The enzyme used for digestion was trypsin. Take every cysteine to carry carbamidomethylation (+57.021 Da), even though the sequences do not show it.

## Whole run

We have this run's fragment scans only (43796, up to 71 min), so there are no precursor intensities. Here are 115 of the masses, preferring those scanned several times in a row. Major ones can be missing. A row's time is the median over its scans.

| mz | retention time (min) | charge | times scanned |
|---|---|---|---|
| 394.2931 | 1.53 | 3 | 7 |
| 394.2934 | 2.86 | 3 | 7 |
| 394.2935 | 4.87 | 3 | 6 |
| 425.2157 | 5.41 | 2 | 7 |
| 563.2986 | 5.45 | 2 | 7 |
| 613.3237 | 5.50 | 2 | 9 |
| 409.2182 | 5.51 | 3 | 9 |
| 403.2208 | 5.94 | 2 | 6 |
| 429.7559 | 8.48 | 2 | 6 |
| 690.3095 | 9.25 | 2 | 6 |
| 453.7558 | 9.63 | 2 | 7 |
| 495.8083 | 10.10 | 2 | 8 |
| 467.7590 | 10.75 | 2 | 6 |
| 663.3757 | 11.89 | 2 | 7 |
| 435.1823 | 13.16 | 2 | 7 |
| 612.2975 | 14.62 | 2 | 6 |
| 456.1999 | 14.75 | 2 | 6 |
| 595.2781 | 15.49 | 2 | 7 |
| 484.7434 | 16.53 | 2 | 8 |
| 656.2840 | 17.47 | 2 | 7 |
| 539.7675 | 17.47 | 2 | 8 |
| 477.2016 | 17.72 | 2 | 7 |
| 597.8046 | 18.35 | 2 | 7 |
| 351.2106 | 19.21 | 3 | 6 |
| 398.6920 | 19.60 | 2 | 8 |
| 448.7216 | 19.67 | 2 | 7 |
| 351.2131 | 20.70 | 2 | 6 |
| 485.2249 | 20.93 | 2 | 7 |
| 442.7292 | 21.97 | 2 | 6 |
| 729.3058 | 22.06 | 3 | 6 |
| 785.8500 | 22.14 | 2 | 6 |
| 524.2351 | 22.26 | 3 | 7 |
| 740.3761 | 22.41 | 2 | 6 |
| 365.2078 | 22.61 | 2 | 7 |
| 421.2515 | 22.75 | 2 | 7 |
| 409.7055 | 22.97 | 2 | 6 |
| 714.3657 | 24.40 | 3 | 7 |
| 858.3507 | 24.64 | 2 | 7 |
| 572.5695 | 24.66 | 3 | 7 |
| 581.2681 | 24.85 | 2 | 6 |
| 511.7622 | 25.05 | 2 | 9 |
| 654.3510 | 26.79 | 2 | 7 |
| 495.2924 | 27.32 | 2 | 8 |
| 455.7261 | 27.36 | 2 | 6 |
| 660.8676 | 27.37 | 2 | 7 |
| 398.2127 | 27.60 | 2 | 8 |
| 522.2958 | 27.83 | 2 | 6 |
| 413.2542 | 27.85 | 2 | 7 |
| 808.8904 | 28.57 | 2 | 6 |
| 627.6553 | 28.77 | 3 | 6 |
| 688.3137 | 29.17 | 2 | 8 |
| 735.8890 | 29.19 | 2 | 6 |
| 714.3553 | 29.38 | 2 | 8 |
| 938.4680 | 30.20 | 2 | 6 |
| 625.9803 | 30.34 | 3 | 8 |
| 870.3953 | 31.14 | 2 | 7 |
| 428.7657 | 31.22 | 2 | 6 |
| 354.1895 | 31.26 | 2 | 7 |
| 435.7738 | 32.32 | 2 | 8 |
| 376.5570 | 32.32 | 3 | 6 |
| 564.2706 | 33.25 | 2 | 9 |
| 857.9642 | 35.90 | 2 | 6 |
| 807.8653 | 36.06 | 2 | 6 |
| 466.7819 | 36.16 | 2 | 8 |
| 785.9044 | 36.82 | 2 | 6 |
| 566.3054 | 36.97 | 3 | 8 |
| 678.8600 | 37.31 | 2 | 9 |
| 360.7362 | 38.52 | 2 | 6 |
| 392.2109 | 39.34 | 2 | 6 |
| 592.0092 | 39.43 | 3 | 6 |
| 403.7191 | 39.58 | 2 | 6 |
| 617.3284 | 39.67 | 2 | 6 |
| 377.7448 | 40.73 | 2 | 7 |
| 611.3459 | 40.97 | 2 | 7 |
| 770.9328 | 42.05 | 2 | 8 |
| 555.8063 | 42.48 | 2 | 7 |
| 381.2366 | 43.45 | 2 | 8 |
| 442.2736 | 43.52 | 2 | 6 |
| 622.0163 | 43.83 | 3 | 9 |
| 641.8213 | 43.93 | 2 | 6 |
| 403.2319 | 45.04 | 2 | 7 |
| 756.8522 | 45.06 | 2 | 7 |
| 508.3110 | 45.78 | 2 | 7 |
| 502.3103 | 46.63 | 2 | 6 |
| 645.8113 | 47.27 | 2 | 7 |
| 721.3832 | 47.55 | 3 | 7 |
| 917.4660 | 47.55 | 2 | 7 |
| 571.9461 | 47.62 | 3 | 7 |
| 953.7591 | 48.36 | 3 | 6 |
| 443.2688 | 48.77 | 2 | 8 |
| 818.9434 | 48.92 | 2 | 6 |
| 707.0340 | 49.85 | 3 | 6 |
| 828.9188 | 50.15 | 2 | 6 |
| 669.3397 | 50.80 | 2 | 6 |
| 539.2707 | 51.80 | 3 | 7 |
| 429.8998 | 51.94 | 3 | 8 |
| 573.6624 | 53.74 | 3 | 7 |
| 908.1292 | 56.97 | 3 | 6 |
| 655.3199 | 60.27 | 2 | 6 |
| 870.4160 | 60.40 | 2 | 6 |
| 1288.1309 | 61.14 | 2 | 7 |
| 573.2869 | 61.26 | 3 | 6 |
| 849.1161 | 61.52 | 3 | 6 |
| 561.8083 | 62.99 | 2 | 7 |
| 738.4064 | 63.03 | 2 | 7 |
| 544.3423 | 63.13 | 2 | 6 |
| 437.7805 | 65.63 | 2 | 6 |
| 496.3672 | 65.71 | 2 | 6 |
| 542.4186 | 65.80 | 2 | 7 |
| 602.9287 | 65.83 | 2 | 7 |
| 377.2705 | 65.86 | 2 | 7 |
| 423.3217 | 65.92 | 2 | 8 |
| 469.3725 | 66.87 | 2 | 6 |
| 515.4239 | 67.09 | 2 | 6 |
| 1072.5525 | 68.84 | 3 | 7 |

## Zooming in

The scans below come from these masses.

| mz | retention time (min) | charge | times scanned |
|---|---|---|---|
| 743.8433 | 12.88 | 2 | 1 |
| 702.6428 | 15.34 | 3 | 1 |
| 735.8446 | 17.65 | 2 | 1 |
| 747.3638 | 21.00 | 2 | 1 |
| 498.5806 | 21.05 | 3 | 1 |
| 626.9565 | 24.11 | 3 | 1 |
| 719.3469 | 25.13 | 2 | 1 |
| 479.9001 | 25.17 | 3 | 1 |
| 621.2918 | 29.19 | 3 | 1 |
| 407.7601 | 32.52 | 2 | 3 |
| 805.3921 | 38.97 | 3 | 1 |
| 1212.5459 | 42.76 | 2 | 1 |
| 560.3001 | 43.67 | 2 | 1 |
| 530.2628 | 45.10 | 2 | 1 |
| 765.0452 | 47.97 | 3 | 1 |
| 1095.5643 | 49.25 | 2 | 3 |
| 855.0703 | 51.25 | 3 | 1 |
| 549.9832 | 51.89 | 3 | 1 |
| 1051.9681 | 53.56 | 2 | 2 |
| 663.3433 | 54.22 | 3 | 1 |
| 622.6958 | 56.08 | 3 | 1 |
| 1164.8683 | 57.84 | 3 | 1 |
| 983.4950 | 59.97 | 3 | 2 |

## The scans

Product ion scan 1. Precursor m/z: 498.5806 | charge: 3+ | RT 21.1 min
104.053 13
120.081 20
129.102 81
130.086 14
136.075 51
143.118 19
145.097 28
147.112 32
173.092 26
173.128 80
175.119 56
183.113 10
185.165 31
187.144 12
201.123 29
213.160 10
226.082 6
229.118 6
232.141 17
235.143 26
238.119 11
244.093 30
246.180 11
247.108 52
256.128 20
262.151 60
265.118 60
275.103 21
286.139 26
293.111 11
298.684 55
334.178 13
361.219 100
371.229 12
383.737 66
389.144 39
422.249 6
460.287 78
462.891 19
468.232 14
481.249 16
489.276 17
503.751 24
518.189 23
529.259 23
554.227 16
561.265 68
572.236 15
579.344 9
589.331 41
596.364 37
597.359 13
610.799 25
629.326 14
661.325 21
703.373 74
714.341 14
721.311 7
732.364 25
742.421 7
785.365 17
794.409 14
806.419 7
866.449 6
Top hit: ATTVDAEGM[Oxidation]IKEGR - near certain, 99%
Labelled peaks: 561.27 -> y10++ | 175.12 -> y1 | 145.10 -> a2 | 173.09 -> b2 | 732.36 -> y6-NH3 | 610.80 -> y11++ | 503.75 -> y9++ | 661.33 -> y12++ | 256.13 -> b3-H2O | 232.14 -> y2 | 489.28 -> y4 | 629.33 -> y12-CH4SO++ | 468.23 -> y8++ | 104.05 -> immonium M | 742.42 -> y7-CH4SO | 806.42 -> y7

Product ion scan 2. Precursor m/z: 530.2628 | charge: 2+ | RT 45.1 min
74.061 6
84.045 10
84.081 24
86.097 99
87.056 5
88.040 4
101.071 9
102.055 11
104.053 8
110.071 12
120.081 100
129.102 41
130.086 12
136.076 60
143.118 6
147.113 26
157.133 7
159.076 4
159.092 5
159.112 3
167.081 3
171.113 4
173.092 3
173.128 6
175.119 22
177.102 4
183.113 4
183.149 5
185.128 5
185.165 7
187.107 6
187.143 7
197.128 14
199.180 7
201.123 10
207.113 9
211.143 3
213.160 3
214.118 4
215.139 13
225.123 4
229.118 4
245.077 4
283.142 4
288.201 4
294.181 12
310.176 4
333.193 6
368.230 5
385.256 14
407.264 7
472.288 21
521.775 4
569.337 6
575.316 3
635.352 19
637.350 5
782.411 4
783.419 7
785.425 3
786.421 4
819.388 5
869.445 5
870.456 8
Top hit: M[Oxidation]NDYILFK - very likely, 90%
Labelled peaks: 120.08 -> immonium F | 86.10 -> immonium L/I | 136.08 -> immonium Y | 129.10 -> y1-H2O | 147.11 -> y1 | 84.08 -> immonium K-NH3 | 294.18 -> y2 | 130.09 -> y1-NH3 | 104.05 -> immonium M | 407.26 -> y3 | 87.06 -> immonium N | 88.04 -> immonium D

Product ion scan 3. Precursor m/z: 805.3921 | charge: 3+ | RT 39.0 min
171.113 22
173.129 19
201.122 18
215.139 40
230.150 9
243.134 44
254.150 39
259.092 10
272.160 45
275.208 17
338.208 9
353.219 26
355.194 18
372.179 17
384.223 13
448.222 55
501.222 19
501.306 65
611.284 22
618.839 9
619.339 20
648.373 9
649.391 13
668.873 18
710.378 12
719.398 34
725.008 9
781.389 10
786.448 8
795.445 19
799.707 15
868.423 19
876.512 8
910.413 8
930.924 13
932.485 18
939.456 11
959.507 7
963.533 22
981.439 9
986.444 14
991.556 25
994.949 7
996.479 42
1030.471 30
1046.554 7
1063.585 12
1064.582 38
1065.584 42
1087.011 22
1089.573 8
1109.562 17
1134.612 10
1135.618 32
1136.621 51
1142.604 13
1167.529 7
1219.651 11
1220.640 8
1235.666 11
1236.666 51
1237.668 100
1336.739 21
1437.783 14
Top hit: none found

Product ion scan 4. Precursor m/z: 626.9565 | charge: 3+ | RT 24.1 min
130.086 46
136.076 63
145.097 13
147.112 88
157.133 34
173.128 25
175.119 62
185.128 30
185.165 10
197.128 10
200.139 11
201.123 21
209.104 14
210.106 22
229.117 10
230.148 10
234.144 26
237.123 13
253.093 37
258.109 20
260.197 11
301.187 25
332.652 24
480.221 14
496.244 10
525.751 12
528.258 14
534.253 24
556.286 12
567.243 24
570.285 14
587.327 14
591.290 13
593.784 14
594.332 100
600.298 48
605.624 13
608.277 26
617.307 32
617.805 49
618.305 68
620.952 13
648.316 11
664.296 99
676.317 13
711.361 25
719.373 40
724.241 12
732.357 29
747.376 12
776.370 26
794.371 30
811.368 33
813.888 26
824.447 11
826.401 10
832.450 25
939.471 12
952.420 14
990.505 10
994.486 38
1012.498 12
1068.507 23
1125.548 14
Top hit: INDHGKEICFPSGM[Oxidation]EK with an M+1 precursor - very likely, 85% / another sequence or form - long shot, 15%
Labelled peaks: 664.30 -> y6 | 147.11 -> y1 | 600.30 -> y6-CH4SO | 130.09 -> y1-NH3 | 811.37 -> y7 | 794.37 -> b7 | 776.37 -> b7-H2O | 534.25 -> b9++ | 332.65 -> y6++ | 567.24 -> y5 | 480.22 -> b4 | 620.95 -> precursor-NH3+++ | 200.14 -> a2 | 648.32 -> b6-NH3

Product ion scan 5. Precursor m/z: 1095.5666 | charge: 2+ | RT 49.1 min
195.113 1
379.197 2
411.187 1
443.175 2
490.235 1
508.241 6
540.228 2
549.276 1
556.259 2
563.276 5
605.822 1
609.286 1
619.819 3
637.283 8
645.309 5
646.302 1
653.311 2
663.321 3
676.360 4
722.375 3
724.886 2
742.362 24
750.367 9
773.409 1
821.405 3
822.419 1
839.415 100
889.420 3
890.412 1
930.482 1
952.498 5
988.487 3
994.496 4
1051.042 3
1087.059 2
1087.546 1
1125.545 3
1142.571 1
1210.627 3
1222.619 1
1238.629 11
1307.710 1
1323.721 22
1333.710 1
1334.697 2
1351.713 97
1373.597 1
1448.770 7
Top hit: SGNTFRPEVHLLPPPSEELA - near certain, 99%
Labelled peaks: 839.42 -> y8 | 1351.71 -> b12 | 742.36 -> y7 | 1323.72 -> a12 | 1238.63 -> b11 | 637.28 -> int PPPSEE | 1448.77 -> b13 | 508.24 -> int PPPSE | 952.50 -> y9 | 563.28 -> b10++ | 645.31 -> y6 | 994.50 -> b18++ | 676.36 -> b12++ | 1125.55 -> b10 | 1051.04 -> b19++ | 619.82 -> b11++ | 663.32 -> b6 | 988.49 -> b9 | 821.41 -> y8-H2O | 889.42 -> b8 | 1210.63 -> a11 | 724.89 -> b13++ | 653.31 -> int PPSEEL | 540.23 -> int PPSEE | 1334.70 -> b12-NH3 | 1087.06 -> precursor-NH3++ | 379.20 -> int PPPS | 443.18 -> int PSEE | 556.26 -> int PSEEL | 411.19 -> int PPSE | 195.11 -> int PP | 773.41 -> b14++ | 1333.71 -> b12-H2O

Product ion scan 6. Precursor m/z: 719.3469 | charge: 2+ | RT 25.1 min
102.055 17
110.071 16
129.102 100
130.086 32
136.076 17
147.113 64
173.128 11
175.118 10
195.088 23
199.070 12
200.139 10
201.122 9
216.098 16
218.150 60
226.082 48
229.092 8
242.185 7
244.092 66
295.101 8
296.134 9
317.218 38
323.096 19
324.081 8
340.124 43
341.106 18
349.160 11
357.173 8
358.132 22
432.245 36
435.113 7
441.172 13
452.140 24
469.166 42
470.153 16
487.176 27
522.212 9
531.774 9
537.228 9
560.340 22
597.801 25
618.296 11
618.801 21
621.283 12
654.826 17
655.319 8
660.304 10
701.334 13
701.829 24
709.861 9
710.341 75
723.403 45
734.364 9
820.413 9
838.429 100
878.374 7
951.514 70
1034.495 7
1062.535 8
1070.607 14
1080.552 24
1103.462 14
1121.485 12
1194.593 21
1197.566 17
Top hit: ENNEIDYKDVAK - near certain, 99%
Labelled peaks: 129.10 -> y1-H2O | 838.43 -> y7 | 710.34 -> precursor-H2O++ | 951.51 -> y8 | 244.09 -> b2 | 147.11 -> y1 | 218.15 -> y2 | 226.08 -> b2-H2O | 723.40 -> y6 | 340.12 -> b3-H2O | 469.17 -> b4-H2O | 317.22 -> y3 | 432.25 -> y4 | 130.09 -> y1-NH3 | 487.18 -> b4 | 597.80 -> y10++ | 1080.55 -> y9 | 358.13 -> b3 | 560.34 -> y5 | 1194.59 -> y10 | 341.11 -> b3-NH3 | 654.83 -> y11++ | 136.08 -> immonium Y | 102.06 -> a1 | 470.15 -> b4-NH3 | 216.10 -> a2 | 1103.46 -> b9-H2O | 200.14 -> y2-H2O | 531.77 -> y9-H2O++ | 201.12 -> y2-NH3 | 820.41 -> y7-H2O | 229.09 -> int NN | 357.17 -> int NEI

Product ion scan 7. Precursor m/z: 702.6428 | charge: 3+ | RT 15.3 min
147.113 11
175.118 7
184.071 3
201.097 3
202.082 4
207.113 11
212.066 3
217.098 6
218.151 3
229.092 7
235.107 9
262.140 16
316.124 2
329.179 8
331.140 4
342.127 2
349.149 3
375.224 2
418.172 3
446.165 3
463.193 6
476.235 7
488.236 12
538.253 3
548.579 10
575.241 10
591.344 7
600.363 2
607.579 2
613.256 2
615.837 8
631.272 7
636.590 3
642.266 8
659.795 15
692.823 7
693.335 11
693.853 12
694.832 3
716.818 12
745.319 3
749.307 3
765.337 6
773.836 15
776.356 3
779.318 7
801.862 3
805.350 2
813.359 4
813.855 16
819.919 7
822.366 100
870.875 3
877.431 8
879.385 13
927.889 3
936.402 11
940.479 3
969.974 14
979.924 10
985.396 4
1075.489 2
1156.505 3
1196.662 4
Top hit: FSNNPNNGGEGDRGTTPEDK - near certain, 99%
Labelled peaks: 822.37 -> y16++ | 813.86 -> y16-NH3++ | 262.14 -> y2 | 659.80 -> y13++ | 773.84 -> y15++ | 879.39 -> y17++ | 488.24 -> y4 | 716.82 -> y14++ | 207.11 -> a2 | 147.11 -> y1 | 936.40 -> y18++ | 979.92 -> y19++ | 235.11 -> b2 | 229.09 -> int NN | 463.19 -> b4 | 217.10 -> b2-H2O | 813.36 -> y16-H2O++ | 202.08 -> int SN | 331.14 -> b3-H2O | 870.88 -> y17-NH3++ | 184.07 -> int SN-H2O | 538.25 -> y10++ | 446.17 -> b4-NH3 | 349.15 -> b3 | 927.89 -> y18-NH3++ | 201.10 -> int NN-CO | 1075.49 -> y10 | 342.13 -> int PED | 316.12 -> int SNN

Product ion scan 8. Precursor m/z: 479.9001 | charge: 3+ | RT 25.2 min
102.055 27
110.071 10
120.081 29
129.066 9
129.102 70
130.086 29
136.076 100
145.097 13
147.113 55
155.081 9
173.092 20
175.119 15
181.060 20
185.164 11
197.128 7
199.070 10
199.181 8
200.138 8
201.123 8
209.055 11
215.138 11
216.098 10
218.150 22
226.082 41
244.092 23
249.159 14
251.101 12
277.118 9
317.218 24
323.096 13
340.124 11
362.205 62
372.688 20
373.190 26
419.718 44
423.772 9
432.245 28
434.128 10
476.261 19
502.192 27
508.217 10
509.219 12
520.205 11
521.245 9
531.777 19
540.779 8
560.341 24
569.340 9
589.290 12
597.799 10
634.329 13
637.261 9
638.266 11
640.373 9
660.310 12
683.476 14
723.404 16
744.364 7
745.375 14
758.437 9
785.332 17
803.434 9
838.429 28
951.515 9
Same neutral mass as scan 6, in a different charge state and at about the same time. Shared peaks include that scan's y2, y3, y4, y5, y6, y7, y8 and y10++.
Top hit: ENNEIDYKDVAK - near certain, 99%
Labelled peaks: 136.08 -> immonium Y | 129.10 -> y1-H2O | 362.21 -> y6++ | 147.11 -> y1 | 419.72 -> y7++ | 226.08 -> b2-H2O | 130.09 -> y1-NH3 | 838.43 -> y7 | 432.25 -> y4 | 102.06 -> a1 | 317.22 -> y3 | 560.34 -> y5 | 244.09 -> b2 | 218.15 -> y2 | 476.26 -> y8++ | 531.78 -> y9-H2O++ | 723.40 -> y6 | 589.29 -> y10-NH3++ | 340.12 -> b3-H2O | 597.80 -> y10++ | 216.10 -> a2 | 951.52 -> y8 | 201.12 -> y2-NH3 | 200.14 -> y2-H2O | 540.78 -> y9++

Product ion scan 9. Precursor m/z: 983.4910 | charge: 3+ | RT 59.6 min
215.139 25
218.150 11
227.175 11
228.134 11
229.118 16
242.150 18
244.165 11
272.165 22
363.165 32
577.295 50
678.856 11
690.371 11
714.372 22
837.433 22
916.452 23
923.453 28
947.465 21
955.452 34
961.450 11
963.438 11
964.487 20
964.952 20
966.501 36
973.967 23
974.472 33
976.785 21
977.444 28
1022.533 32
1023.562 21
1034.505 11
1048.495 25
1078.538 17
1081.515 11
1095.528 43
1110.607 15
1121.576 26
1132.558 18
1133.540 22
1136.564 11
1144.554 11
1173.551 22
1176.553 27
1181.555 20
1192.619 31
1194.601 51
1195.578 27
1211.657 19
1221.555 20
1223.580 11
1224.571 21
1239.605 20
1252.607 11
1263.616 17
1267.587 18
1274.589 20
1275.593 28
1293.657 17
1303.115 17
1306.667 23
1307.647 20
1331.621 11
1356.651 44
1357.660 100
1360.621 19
Top hit: none found

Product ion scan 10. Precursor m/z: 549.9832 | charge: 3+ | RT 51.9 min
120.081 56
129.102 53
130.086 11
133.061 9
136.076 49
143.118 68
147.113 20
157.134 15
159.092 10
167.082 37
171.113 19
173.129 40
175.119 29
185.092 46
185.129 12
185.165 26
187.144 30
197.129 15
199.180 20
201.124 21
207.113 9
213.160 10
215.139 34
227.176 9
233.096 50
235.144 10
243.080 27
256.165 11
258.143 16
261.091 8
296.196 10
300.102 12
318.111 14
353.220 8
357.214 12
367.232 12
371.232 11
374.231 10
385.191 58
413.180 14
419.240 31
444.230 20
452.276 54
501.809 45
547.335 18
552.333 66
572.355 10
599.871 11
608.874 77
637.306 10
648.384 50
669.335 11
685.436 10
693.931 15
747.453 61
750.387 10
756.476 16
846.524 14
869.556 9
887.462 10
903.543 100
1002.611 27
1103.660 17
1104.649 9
Top hit: EMGILTVGVVTKPFR with an M+1 precursor - near certain, 99%
Labelled peaks: 903.54 -> y8 | 608.87 -> y11++ | 143.12 -> int GI-CO | 552.33 -> y10++ | 747.45 -> y6 | 120.08 -> immonium F | 452.28 -> y8++ | 648.38 -> y5 | 233.10 -> a2 | 501.81 -> y9++ | 173.13 -> int TV-CO | 215.14 -> int LT | 419.24 -> y3 | 187.14 -> int LT-CO | 175.12 -> y1 | 1002.61 -> y9 | 243.08 -> b2-H2O | 201.12 -> int TV | 199.18 -> int IL-CO | 171.11 -> int GI | 547.34 -> y4 | 1103.66 -> y10 | 258.14 -> int TVG | 693.93 -> y13++ | 197.13 -> int LT-H2O | 846.52 -> y7 | 318.11 -> b3 | 300.10 -> b3-H2O | 357.21 -> int TVGV | 599.87 -> y11-H2O++ | 256.17 -> int VGV | 371.23 -> int LTVG | 374.23 -> y6++ | 227.18 -> int IL | 261.09 -> b2

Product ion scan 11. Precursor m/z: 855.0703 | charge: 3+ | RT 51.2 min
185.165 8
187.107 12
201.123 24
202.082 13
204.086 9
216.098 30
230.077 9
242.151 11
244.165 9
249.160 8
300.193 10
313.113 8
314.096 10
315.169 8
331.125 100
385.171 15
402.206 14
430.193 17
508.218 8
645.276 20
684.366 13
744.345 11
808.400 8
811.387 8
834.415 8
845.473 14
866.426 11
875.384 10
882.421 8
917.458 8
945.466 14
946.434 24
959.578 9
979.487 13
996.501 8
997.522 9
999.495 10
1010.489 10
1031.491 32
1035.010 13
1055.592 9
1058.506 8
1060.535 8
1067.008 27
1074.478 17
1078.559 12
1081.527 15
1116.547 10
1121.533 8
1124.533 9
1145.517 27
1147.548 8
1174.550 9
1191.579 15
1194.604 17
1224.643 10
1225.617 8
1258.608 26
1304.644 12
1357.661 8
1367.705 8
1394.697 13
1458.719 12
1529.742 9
Top hit: TNDVAGDGTTTATVLAQAMVHEGM[Oxidation]R with an M+1 precursor - near certain, 99%
Labelled peaks: 331.13 -> b3 | 1031.49 -> y20++ | 216.10 -> b2 | 1067.01 -> y21++ | 1145.52 -> y10 | 1258.61 -> y11 | 201.12 -> int TV | 946.43 -> y8 | 645.28 -> y5 | 1194.60 -> y11-CH4SO | 430.19 -> b4 | 1074.48 -> y9 | 1081.53 -> y10-CH4SO | 945.47 -> y18++ | 202.08 -> int ND-CO | 1035.01 -> y21-CH4SO++ | 1458.72 -> y13 | 866.43 -> y16++ | 744.35 -> y6 | 1010.49 -> y9-CH4SO | 875.38 -> y7 | 1116.55 -> y22++ | 314.10 -> b3-NH3 | 230.08 -> int ND | 1529.74 -> y14 | 811.39 -> y7-CH4SO | 1058.51 -> y21-NH3++ | 1357.66 -> y12 | 508.22 -> y4 | 882.42 -> y8-CH4SO | 313.11 -> b3-H2O

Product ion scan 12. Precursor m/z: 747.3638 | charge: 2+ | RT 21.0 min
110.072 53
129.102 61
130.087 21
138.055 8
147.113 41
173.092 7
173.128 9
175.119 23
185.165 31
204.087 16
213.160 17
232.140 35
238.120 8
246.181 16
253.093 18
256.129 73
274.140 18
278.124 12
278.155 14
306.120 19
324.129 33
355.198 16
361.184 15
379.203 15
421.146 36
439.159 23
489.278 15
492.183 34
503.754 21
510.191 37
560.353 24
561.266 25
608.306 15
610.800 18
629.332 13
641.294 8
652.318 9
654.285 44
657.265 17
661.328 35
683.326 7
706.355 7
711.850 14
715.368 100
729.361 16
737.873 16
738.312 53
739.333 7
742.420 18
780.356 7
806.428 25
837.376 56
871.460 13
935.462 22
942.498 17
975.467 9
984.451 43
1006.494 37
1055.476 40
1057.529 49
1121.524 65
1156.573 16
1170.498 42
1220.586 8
Same neutral mass as scan 1, in a different charge state and at about the same time. Recurring here: that scan's y1, y2, y4, y7, y9++, y10++, y11++ and y12++.
Top hit: ATTVDAEGM[Oxidation]IKEGR - near certain, 99%
Labelled peaks: 715.37 -> precursor-CH4SO++ | 256.13 -> b3-H2O | 1121.52 -> y10 | 1057.53 -> y10-CH4SO | 1006.49 -> y9 | 661.33 -> y12++ | 232.14 -> y2 | 806.43 -> y7 | 561.27 -> y10++ | 175.12 -> y1 | 935.46 -> y8 | 503.75 -> y9++ | 742.42 -> y7-CH4SO | 274.14 -> b3 | 610.80 -> y11++ | 942.50 -> y9-CH4SO | 355.20 -> b4-H2O | 489.28 -> y4 | 361.18 -> y3 | 711.85 -> y13++ | 871.46 -> y8-CH4SO | 652.32 -> y12-H2O++ | 1220.59 -> y11 | 173.09 -> b2

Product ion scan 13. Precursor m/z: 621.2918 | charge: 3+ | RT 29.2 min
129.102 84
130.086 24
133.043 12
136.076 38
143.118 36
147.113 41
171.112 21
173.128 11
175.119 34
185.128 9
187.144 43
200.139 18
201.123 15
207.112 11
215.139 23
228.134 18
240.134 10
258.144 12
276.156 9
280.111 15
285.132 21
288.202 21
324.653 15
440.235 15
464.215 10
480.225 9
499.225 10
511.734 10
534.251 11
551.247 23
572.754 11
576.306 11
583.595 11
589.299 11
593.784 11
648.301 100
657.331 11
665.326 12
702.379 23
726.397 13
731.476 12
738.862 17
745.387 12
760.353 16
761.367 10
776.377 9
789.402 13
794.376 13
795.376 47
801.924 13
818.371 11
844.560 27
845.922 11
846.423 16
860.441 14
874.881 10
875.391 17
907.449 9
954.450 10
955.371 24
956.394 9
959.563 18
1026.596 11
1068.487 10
Top hit: INDHGKEICFPSGMEK - near certain, 99%
Labelled peaks: 648.30 -> y6 | 129.10 -> y1-H2O | 795.38 -> y7 | 147.11 -> y1 | 130.09 -> y1-NH3 | 551.25 -> y5 | 200.14 -> a2 | 228.13 -> b2 | 875.39 -> y15++ M+1 | 760.35 -> y13++ | 324.65 -> y6++ | 794.38 -> b7 | 258.14 -> y2-H2O | 133.04 -> immonium C(cam) | 665.33 -> b6 | 583.60 -> y15+++ | 534.25 -> b9++ | 874.88 -> y15++ | 1068.49 -> y9 | 464.22 -> y4 | 276.16 -> y2 | 907.45 -> b8 | 776.38 -> b7-H2O | 480.23 -> b4

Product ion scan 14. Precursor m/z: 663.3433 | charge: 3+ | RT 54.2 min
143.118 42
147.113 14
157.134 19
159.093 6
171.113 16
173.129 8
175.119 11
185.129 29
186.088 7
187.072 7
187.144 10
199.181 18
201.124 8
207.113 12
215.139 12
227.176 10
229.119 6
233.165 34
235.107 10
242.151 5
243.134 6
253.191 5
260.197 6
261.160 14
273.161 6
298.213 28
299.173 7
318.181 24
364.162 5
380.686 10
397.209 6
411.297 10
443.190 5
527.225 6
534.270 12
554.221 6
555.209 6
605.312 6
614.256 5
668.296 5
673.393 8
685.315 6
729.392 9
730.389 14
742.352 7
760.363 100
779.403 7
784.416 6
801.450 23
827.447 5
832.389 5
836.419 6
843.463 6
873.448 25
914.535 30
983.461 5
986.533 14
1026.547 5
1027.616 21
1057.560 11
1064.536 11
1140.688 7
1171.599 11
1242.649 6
Top hit: GIFLEDAANALIPEHYSK - near certain, 99%
Labelled peaks: 760.36 -> y6 | 143.12 -> a2 | 298.21 -> int ALI | 873.45 -> y7 | 318.18 -> b3 | 171.11 -> b2 | 986.53 -> y8 | 147.11 -> y1 | 534.27 -> y4 | 1057.56 -> y9 | 1171.60 -> y10 | 380.69 -> y6++ | 742.35 -> y6-H2O | 299.17 -> int NAL | 1242.65 -> y11 | 527.23 -> int PEHY | 397.21 -> y3 | 364.16 -> int PEH | 614.26 -> int PEHYS

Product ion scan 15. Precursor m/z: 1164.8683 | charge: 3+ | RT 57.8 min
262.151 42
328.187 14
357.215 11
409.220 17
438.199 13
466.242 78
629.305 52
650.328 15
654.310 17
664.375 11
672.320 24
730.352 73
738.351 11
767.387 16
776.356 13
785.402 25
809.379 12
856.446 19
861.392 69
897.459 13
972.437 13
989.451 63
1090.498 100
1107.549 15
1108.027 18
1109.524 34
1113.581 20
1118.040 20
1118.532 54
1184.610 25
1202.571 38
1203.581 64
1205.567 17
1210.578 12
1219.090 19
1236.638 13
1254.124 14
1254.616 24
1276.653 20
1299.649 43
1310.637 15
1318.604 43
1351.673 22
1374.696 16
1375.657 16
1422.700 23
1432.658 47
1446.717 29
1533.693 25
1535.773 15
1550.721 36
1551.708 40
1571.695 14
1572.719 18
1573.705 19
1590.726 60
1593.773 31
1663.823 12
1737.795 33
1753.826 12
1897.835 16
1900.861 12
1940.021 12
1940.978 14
Top hit: AALTADEIAKEADFFCFGTNDLTQMTYGFSR with an M+2 precursor - near certain, 99%
Labelled peaks: 1090.50 -> y9 | 466.24 -> y4 | 730.35 -> y6 | 861.39 -> y7 | 1203.58 -> y10 | 989.45 -> y8 | 1590.73 -> y14 | 629.31 -> y5 | 1432.66 -> y12 | 1318.60 -> y11 | 1299.65 -> b13 | 262.15 -> y2 | 1737.80 -> y15 | 1593.77 -> b15 | 1446.72 -> b14 | 1184.61 -> b12 | 1533.69 -> y13 | 785.40 -> b8 | 672.32 -> b7 | 1113.58 -> b11 | 1573.71 -> y14-NH3 | 856.45 -> b9 | 1572.72 -> y14-H2O | 654.31 -> b7-H2O | 409.22 -> y3 | 1897.84 -> y16 | 767.39 -> b8-H2O | 650.33 -> b13++ | 972.44 -> y8-NH3 | 1900.86 -> b17 | 1753.83 -> b16 | 357.22 -> b4

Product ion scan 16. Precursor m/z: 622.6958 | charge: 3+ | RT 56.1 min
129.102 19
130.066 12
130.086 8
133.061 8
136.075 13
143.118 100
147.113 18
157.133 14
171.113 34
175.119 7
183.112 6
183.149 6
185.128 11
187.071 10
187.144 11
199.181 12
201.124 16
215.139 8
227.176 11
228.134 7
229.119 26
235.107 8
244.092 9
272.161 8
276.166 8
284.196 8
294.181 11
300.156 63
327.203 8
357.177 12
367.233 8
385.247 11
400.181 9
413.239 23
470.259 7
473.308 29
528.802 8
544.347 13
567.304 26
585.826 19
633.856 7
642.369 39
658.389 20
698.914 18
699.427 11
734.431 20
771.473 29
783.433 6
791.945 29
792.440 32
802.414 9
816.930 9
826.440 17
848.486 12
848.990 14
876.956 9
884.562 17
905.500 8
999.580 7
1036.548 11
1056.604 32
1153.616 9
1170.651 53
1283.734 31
Top hit: GIIDAILNGDILNAPTKK - near certain, 99%
Labelled peaks: 143.12 -> a2 | 300.16 -> int IDA | 1170.65 -> y11 | 642.37 -> y12++ | 171.11 -> b2 | 1056.60 -> y10 | 792.44 -> y15++ M+1 | 1283.73 -> y12 | 791.95 -> y15++ | 473.31 -> y4 | 771.47 -> y7 | 229.12 -> int ID | 413.24 -> int IIDA | 658.39 -> y6 | 734.43 -> y14++ | 129.10 -> y1-H2O | 585.83 -> y11++ | 698.91 -> y13++ | 147.11 -> y1 | 884.56 -> y8 | 201.12 -> int ID-CO | 848.99 -> y16++ M+1 | 157.13 -> int AI-CO | 544.35 -> y5 | 199.18 -> int II-CO | 848.49 -> y16++ | 227.18 -> int II | 185.13 -> int AI | 187.07 -> int DA | 400.18 -> int LNGD | 1153.62 -> y11-NH3 | 284.20 -> b3 | 130.09 -> y1-NH3 | 528.80 -> y10++ | 327.20 -> int PTK | 228.13 -> int LN | 470.26 -> b5 | 633.86 -> y12-NH3++ | 999.58 -> y9 | 783.43 -> y15-NH3++

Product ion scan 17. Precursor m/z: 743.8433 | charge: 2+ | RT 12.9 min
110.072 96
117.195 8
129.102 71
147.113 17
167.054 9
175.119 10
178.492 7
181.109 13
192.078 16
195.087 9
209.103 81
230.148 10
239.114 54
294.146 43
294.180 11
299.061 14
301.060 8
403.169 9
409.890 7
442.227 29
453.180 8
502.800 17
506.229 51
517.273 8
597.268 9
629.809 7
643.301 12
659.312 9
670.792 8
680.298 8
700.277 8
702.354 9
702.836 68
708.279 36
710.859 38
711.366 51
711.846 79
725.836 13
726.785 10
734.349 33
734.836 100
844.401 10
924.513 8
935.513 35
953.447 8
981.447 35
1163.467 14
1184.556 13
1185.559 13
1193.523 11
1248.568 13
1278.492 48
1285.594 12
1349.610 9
Top hit: HTGSYLQGHPDM[Oxidation]K - near certain, 99%
Labelled peaks: 734.84 -> precursor-H2O++ | 110.07 -> immonium H | 129.10 -> y1-H2O | 239.11 -> b2 | 506.23 -> y4 | 294.15 -> y2 | 981.45 -> b9 | 442.23 -> y4-CH4SO | 147.11 -> y1 | 1248.57 -> y11 | 1193.52 -> b11 | 230.15 -> y2-CH4SO | 844.40 -> b8 | 597.27 -> b11++ | 659.31 -> b6 | 1349.61 -> y12 | 670.79 -> b12++

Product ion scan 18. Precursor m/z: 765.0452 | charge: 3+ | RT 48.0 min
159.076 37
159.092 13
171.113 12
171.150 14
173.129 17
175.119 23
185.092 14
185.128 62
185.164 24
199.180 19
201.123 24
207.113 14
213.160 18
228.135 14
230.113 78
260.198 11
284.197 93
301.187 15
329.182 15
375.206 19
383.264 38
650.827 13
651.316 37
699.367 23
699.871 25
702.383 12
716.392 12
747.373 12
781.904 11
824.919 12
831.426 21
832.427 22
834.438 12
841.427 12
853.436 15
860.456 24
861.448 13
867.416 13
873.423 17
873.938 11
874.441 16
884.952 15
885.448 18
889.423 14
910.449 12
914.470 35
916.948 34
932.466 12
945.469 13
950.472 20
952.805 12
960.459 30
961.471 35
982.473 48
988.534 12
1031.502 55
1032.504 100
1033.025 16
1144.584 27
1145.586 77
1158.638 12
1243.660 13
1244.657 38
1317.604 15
Top hit: TGAVMSYM[Oxidation]NYGIKPDIVSMAK with an M+1 precursor - very likely, 90%
Labelled peaks: 230.11 -> b3 | 982.47 -> y17++ | 159.08 -> b2 | 916.95 -> y16++ | 201.12 -> y2-NH3 | 860.46 -> y8 | 950.47 -> y17-CH4SO++ | 885.45 -> y16-CH4SO++ M+1 | 873.42 -> y15++ | 884.95 -> y16-CH4SO++ | 301.19 -> a4 | 329.18 -> b4

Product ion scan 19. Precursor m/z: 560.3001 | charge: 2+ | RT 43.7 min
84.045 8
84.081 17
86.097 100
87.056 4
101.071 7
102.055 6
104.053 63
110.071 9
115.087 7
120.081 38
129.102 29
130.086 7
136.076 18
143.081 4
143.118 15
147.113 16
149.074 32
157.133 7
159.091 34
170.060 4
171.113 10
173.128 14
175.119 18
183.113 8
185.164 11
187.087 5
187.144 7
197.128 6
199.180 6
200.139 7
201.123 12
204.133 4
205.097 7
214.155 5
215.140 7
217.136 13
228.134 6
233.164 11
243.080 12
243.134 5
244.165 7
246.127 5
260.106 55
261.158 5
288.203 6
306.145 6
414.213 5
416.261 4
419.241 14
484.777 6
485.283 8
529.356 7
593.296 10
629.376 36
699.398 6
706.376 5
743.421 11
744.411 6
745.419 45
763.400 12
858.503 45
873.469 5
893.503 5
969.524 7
Top hit: FGTANPIPFR - near certain, 99%
Labelled peaks: 86.10 -> immonium L/I | 120.08 -> immonium F | 629.38 -> y5 | 175.12 -> y1 | 419.24 -> y3 | 743.42 -> y6 | 205.10 -> b2 | 306.15 -> b3 | 187.09 -> b2-H2O | 87.06 -> immonium N

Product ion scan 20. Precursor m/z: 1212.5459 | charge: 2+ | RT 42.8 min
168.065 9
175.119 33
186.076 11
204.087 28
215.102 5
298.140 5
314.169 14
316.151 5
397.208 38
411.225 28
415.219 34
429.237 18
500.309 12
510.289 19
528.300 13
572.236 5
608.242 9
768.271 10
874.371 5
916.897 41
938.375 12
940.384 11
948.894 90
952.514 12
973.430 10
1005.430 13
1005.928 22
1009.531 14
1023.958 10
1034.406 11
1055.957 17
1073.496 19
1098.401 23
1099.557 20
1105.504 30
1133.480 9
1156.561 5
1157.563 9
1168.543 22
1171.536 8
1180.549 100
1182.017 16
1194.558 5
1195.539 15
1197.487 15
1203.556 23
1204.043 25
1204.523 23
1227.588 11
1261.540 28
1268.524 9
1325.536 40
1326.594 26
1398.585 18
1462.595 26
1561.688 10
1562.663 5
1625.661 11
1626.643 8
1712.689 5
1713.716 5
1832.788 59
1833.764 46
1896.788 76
Top hit: VDVTLPSSYHGAVCGLCGNM[Oxidation]DR - near certain, 99%
Labelled peaks: 948.89 -> y17++ | 1896.79 -> y17 | 1832.79 -> y17-CH4SO | 916.90 -> y17-CH4SO++ | 1325.54 -> y12 | 397.21 -> b4-H2O | 415.22 -> b4 | 175.12 -> y1 | 1105.50 -> y20++ | 1261.54 -> y12-CH4SO | 1462.60 -> y13 | 1204.04 -> precursor-NH3++ | 1203.56 -> precursor-H2O++ | 1098.40 -> y9 | 1204.52 -> y11-CH4SO | 1005.93 -> y18++ M+1 | 1099.56 -> b10 | 1073.50 -> y20-CH4SO++ | 510.29 -> b5-H2O | 1055.96 -> y19++ | 1197.49 -> y10 | 314.17 -> b3 | 1005.43 -> y18++ | 528.30 -> b5 | 500.31 -> a5 | 938.38 -> y8 | 940.38 -> y17-NH3++ | 1034.41 -> y9-CH4SO | 1227.59 -> b12 | 1625.66 -> y14 | 1023.96 -> y19-CH4SO++ | 973.43 -> y18-CH4SO++ | 768.27 -> y6 | 1268.52 -> y11 | 1133.48 -> y10-CH4SO | 608.24 -> y5 | 298.14 -> int DVT-H2O | 316.15 -> int DVT | 215.10 -> b2 | 1712.69 -> y15 | 1156.56 -> b11

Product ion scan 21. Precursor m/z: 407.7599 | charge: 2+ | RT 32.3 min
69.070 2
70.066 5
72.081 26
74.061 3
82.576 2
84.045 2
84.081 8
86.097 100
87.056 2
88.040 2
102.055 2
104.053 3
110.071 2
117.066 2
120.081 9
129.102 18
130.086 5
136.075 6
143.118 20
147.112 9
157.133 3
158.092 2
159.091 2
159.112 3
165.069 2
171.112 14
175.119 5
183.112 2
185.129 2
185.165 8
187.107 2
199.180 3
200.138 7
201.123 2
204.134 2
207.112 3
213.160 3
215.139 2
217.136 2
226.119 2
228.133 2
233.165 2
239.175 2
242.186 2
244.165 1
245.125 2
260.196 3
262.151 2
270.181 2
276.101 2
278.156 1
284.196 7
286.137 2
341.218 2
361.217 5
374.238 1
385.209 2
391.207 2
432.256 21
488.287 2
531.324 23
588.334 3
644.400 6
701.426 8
Top hit: IGIVAVSR - near certain, 99%
Labelled peaks: 86.10 -> immonium L/I | 72.08 -> immonium V | 531.32 -> y5 | 432.26 -> y4 | 143.12 -> a2 | 171.11 -> b2 | 701.43 -> y7 | 185.17 -> int IV-CO | 284.20 -> b3 | 175.12 -> y1 | 361.22 -> y3 | 213.16 -> int IV | 159.11 -> int VS-CO | 262.15 -> y2 | 245.13 -> y2-NH3 | 270.18 -> int GIV | 187.11 -> int VS | 158.09 -> y1-NH3 | 341.22 -> int GIVA

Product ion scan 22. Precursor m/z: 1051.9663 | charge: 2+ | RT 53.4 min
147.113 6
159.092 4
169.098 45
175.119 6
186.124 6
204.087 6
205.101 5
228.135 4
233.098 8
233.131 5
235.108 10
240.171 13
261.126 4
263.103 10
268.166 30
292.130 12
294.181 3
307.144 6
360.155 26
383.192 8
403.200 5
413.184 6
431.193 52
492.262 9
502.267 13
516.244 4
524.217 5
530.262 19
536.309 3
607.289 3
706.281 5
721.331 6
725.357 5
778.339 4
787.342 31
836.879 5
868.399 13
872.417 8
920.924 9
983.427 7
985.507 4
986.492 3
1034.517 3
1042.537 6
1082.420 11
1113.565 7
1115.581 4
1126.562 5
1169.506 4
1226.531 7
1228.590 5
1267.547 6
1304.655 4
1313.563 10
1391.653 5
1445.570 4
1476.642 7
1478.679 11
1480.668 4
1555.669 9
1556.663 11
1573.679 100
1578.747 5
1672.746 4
Top hit: DFPAVPYSGWDFNDGKCK - near certain, 99%
Labelled peaks: 1573.68 -> y13 | 431.19 -> b4 | 169.10 -> int PA | 787.34 -> y13++ | 268.17 -> int PAV | 360.16 -> b3 | 530.26 -> b5 | 502.27 -> a5 | 868.40 -> y7 | 1556.66 -> y13-NH3 | 1313.56 -> y11 | 263.10 -> b2 | 235.11 -> a2 | 920.92 -> y16++ | 1555.67 -> y13-H2O | 492.26 -> y4 | 983.43 -> y8 | 1226.53 -> y10 | 413.18 -> b4-H2O | 147.11 -> y1 | 307.14 -> y2 | 186.12 -> int GK | 721.33 -> y6 | 403.20 -> a4 | 836.88 -> y14++ | 233.13 -> int PY-CO | 706.28 -> int PYSGWD | 159.09 -> immonium W | 778.34 -> y13-H2O++ | 1672.75 -> y14 | 1169.51 -> y9 | 261.13 -> int PY | 607.29 -> y5

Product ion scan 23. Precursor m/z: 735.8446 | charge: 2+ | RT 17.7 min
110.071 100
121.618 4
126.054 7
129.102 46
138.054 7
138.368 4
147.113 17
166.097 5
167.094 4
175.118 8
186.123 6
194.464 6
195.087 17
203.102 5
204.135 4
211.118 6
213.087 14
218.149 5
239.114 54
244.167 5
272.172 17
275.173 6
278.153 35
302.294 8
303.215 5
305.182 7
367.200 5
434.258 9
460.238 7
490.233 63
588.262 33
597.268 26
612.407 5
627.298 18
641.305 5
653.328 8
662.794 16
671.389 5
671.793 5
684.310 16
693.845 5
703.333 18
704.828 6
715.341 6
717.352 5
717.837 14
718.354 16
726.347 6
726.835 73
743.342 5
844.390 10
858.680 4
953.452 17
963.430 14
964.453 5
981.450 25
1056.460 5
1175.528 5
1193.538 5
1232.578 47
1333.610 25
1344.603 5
Compared with scan 17, the neutral mass is about 16.00 Da lighter. Shared peaks include scan 17's b2, b8, b9, b11, b11++ and y1. Moved by the same mass, divided by the ion's charge: scan 17's b12++ to 662.79, y2 to 278.15, y4 to 490.23, y11 to 1232.58, y12 to 1333.61.
Top hit: HTGSYLQGHPDMK - near certain, 99%
Labelled peaks: 110.07 -> immonium H | 726.84 -> precursor-H2O++ | 490.23 -> y4 | 239.11 -> b2 | 1232.58 -> y11 | 129.10 -> y1-H2O | 278.15 -> y2 | 588.26 -> b11-H2O++ | 597.27 -> b11++ | 981.45 -> b9 | 1333.61 -> y12 | 627.30 -> y5 | 147.11 -> y1 | 195.09 -> int GH | 953.45 -> a9 | 684.31 -> y6 | 662.79 -> b12++ | 213.09 -> int PD | 963.43 -> b9-H2O | 844.39 -> b8 | 211.12 -> a2 | 641.31 -> b6-H2O | 1175.53 -> y10 | 1193.54 -> b11 | 167.09 -> int GH-CO

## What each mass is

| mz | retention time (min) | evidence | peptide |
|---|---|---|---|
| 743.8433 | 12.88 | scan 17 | HTGSYLQGHPDM[Oxidation]K |
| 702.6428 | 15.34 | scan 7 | FSNNPNNGGEGDRGTTPEDK |
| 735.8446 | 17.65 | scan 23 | HTGSYLQGHPDMK |
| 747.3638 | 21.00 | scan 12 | ATTVDAEGM[Oxidation]IKEGR |
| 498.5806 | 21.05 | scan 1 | ATTVDAEGM[Oxidation]IKEGR |
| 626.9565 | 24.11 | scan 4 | INDHGKEICFPSGM[Oxidation]EK with an M+1 precursor |
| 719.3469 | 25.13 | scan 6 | ENNEIDYKDVAK |
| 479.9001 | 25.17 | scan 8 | ENNEIDYKDVAK |
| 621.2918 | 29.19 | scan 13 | INDHGKEICFPSGMEK |
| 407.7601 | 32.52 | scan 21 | IGIVAVSR |
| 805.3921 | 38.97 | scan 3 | not assigned |
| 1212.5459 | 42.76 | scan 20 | VDVTLPSSYHGAVCGLCGNM[Oxidation]DR |
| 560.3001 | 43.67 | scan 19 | FGTANPIPFR |
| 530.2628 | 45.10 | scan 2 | M[Oxidation]NDYILFK |
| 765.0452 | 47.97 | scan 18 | TGAVMSYM[Oxidation]NYGIKPDIVSMAK with an M+1 precursor |
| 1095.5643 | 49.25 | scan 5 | SGNTFRPEVHLLPPPSEELA |
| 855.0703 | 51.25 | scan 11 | TNDVAGDGTTTATVLAQAMVHEGM[Oxidation]R with an M+1 precursor |
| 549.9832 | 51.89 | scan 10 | EMGILTVGVVTKPFR with an M+1 precursor |
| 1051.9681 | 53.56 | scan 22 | DFPAVPYSGWDFNDGKCK |
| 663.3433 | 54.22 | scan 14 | GIFLEDAANALIPEHYSK |
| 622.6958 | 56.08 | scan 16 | GIIDAILNGDILNAPTKK |
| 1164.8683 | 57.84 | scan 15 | AALTADEIAKEADFFCFGTNDLTQMTYGFSR with an M+2 precursor |
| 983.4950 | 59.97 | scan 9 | not assigned |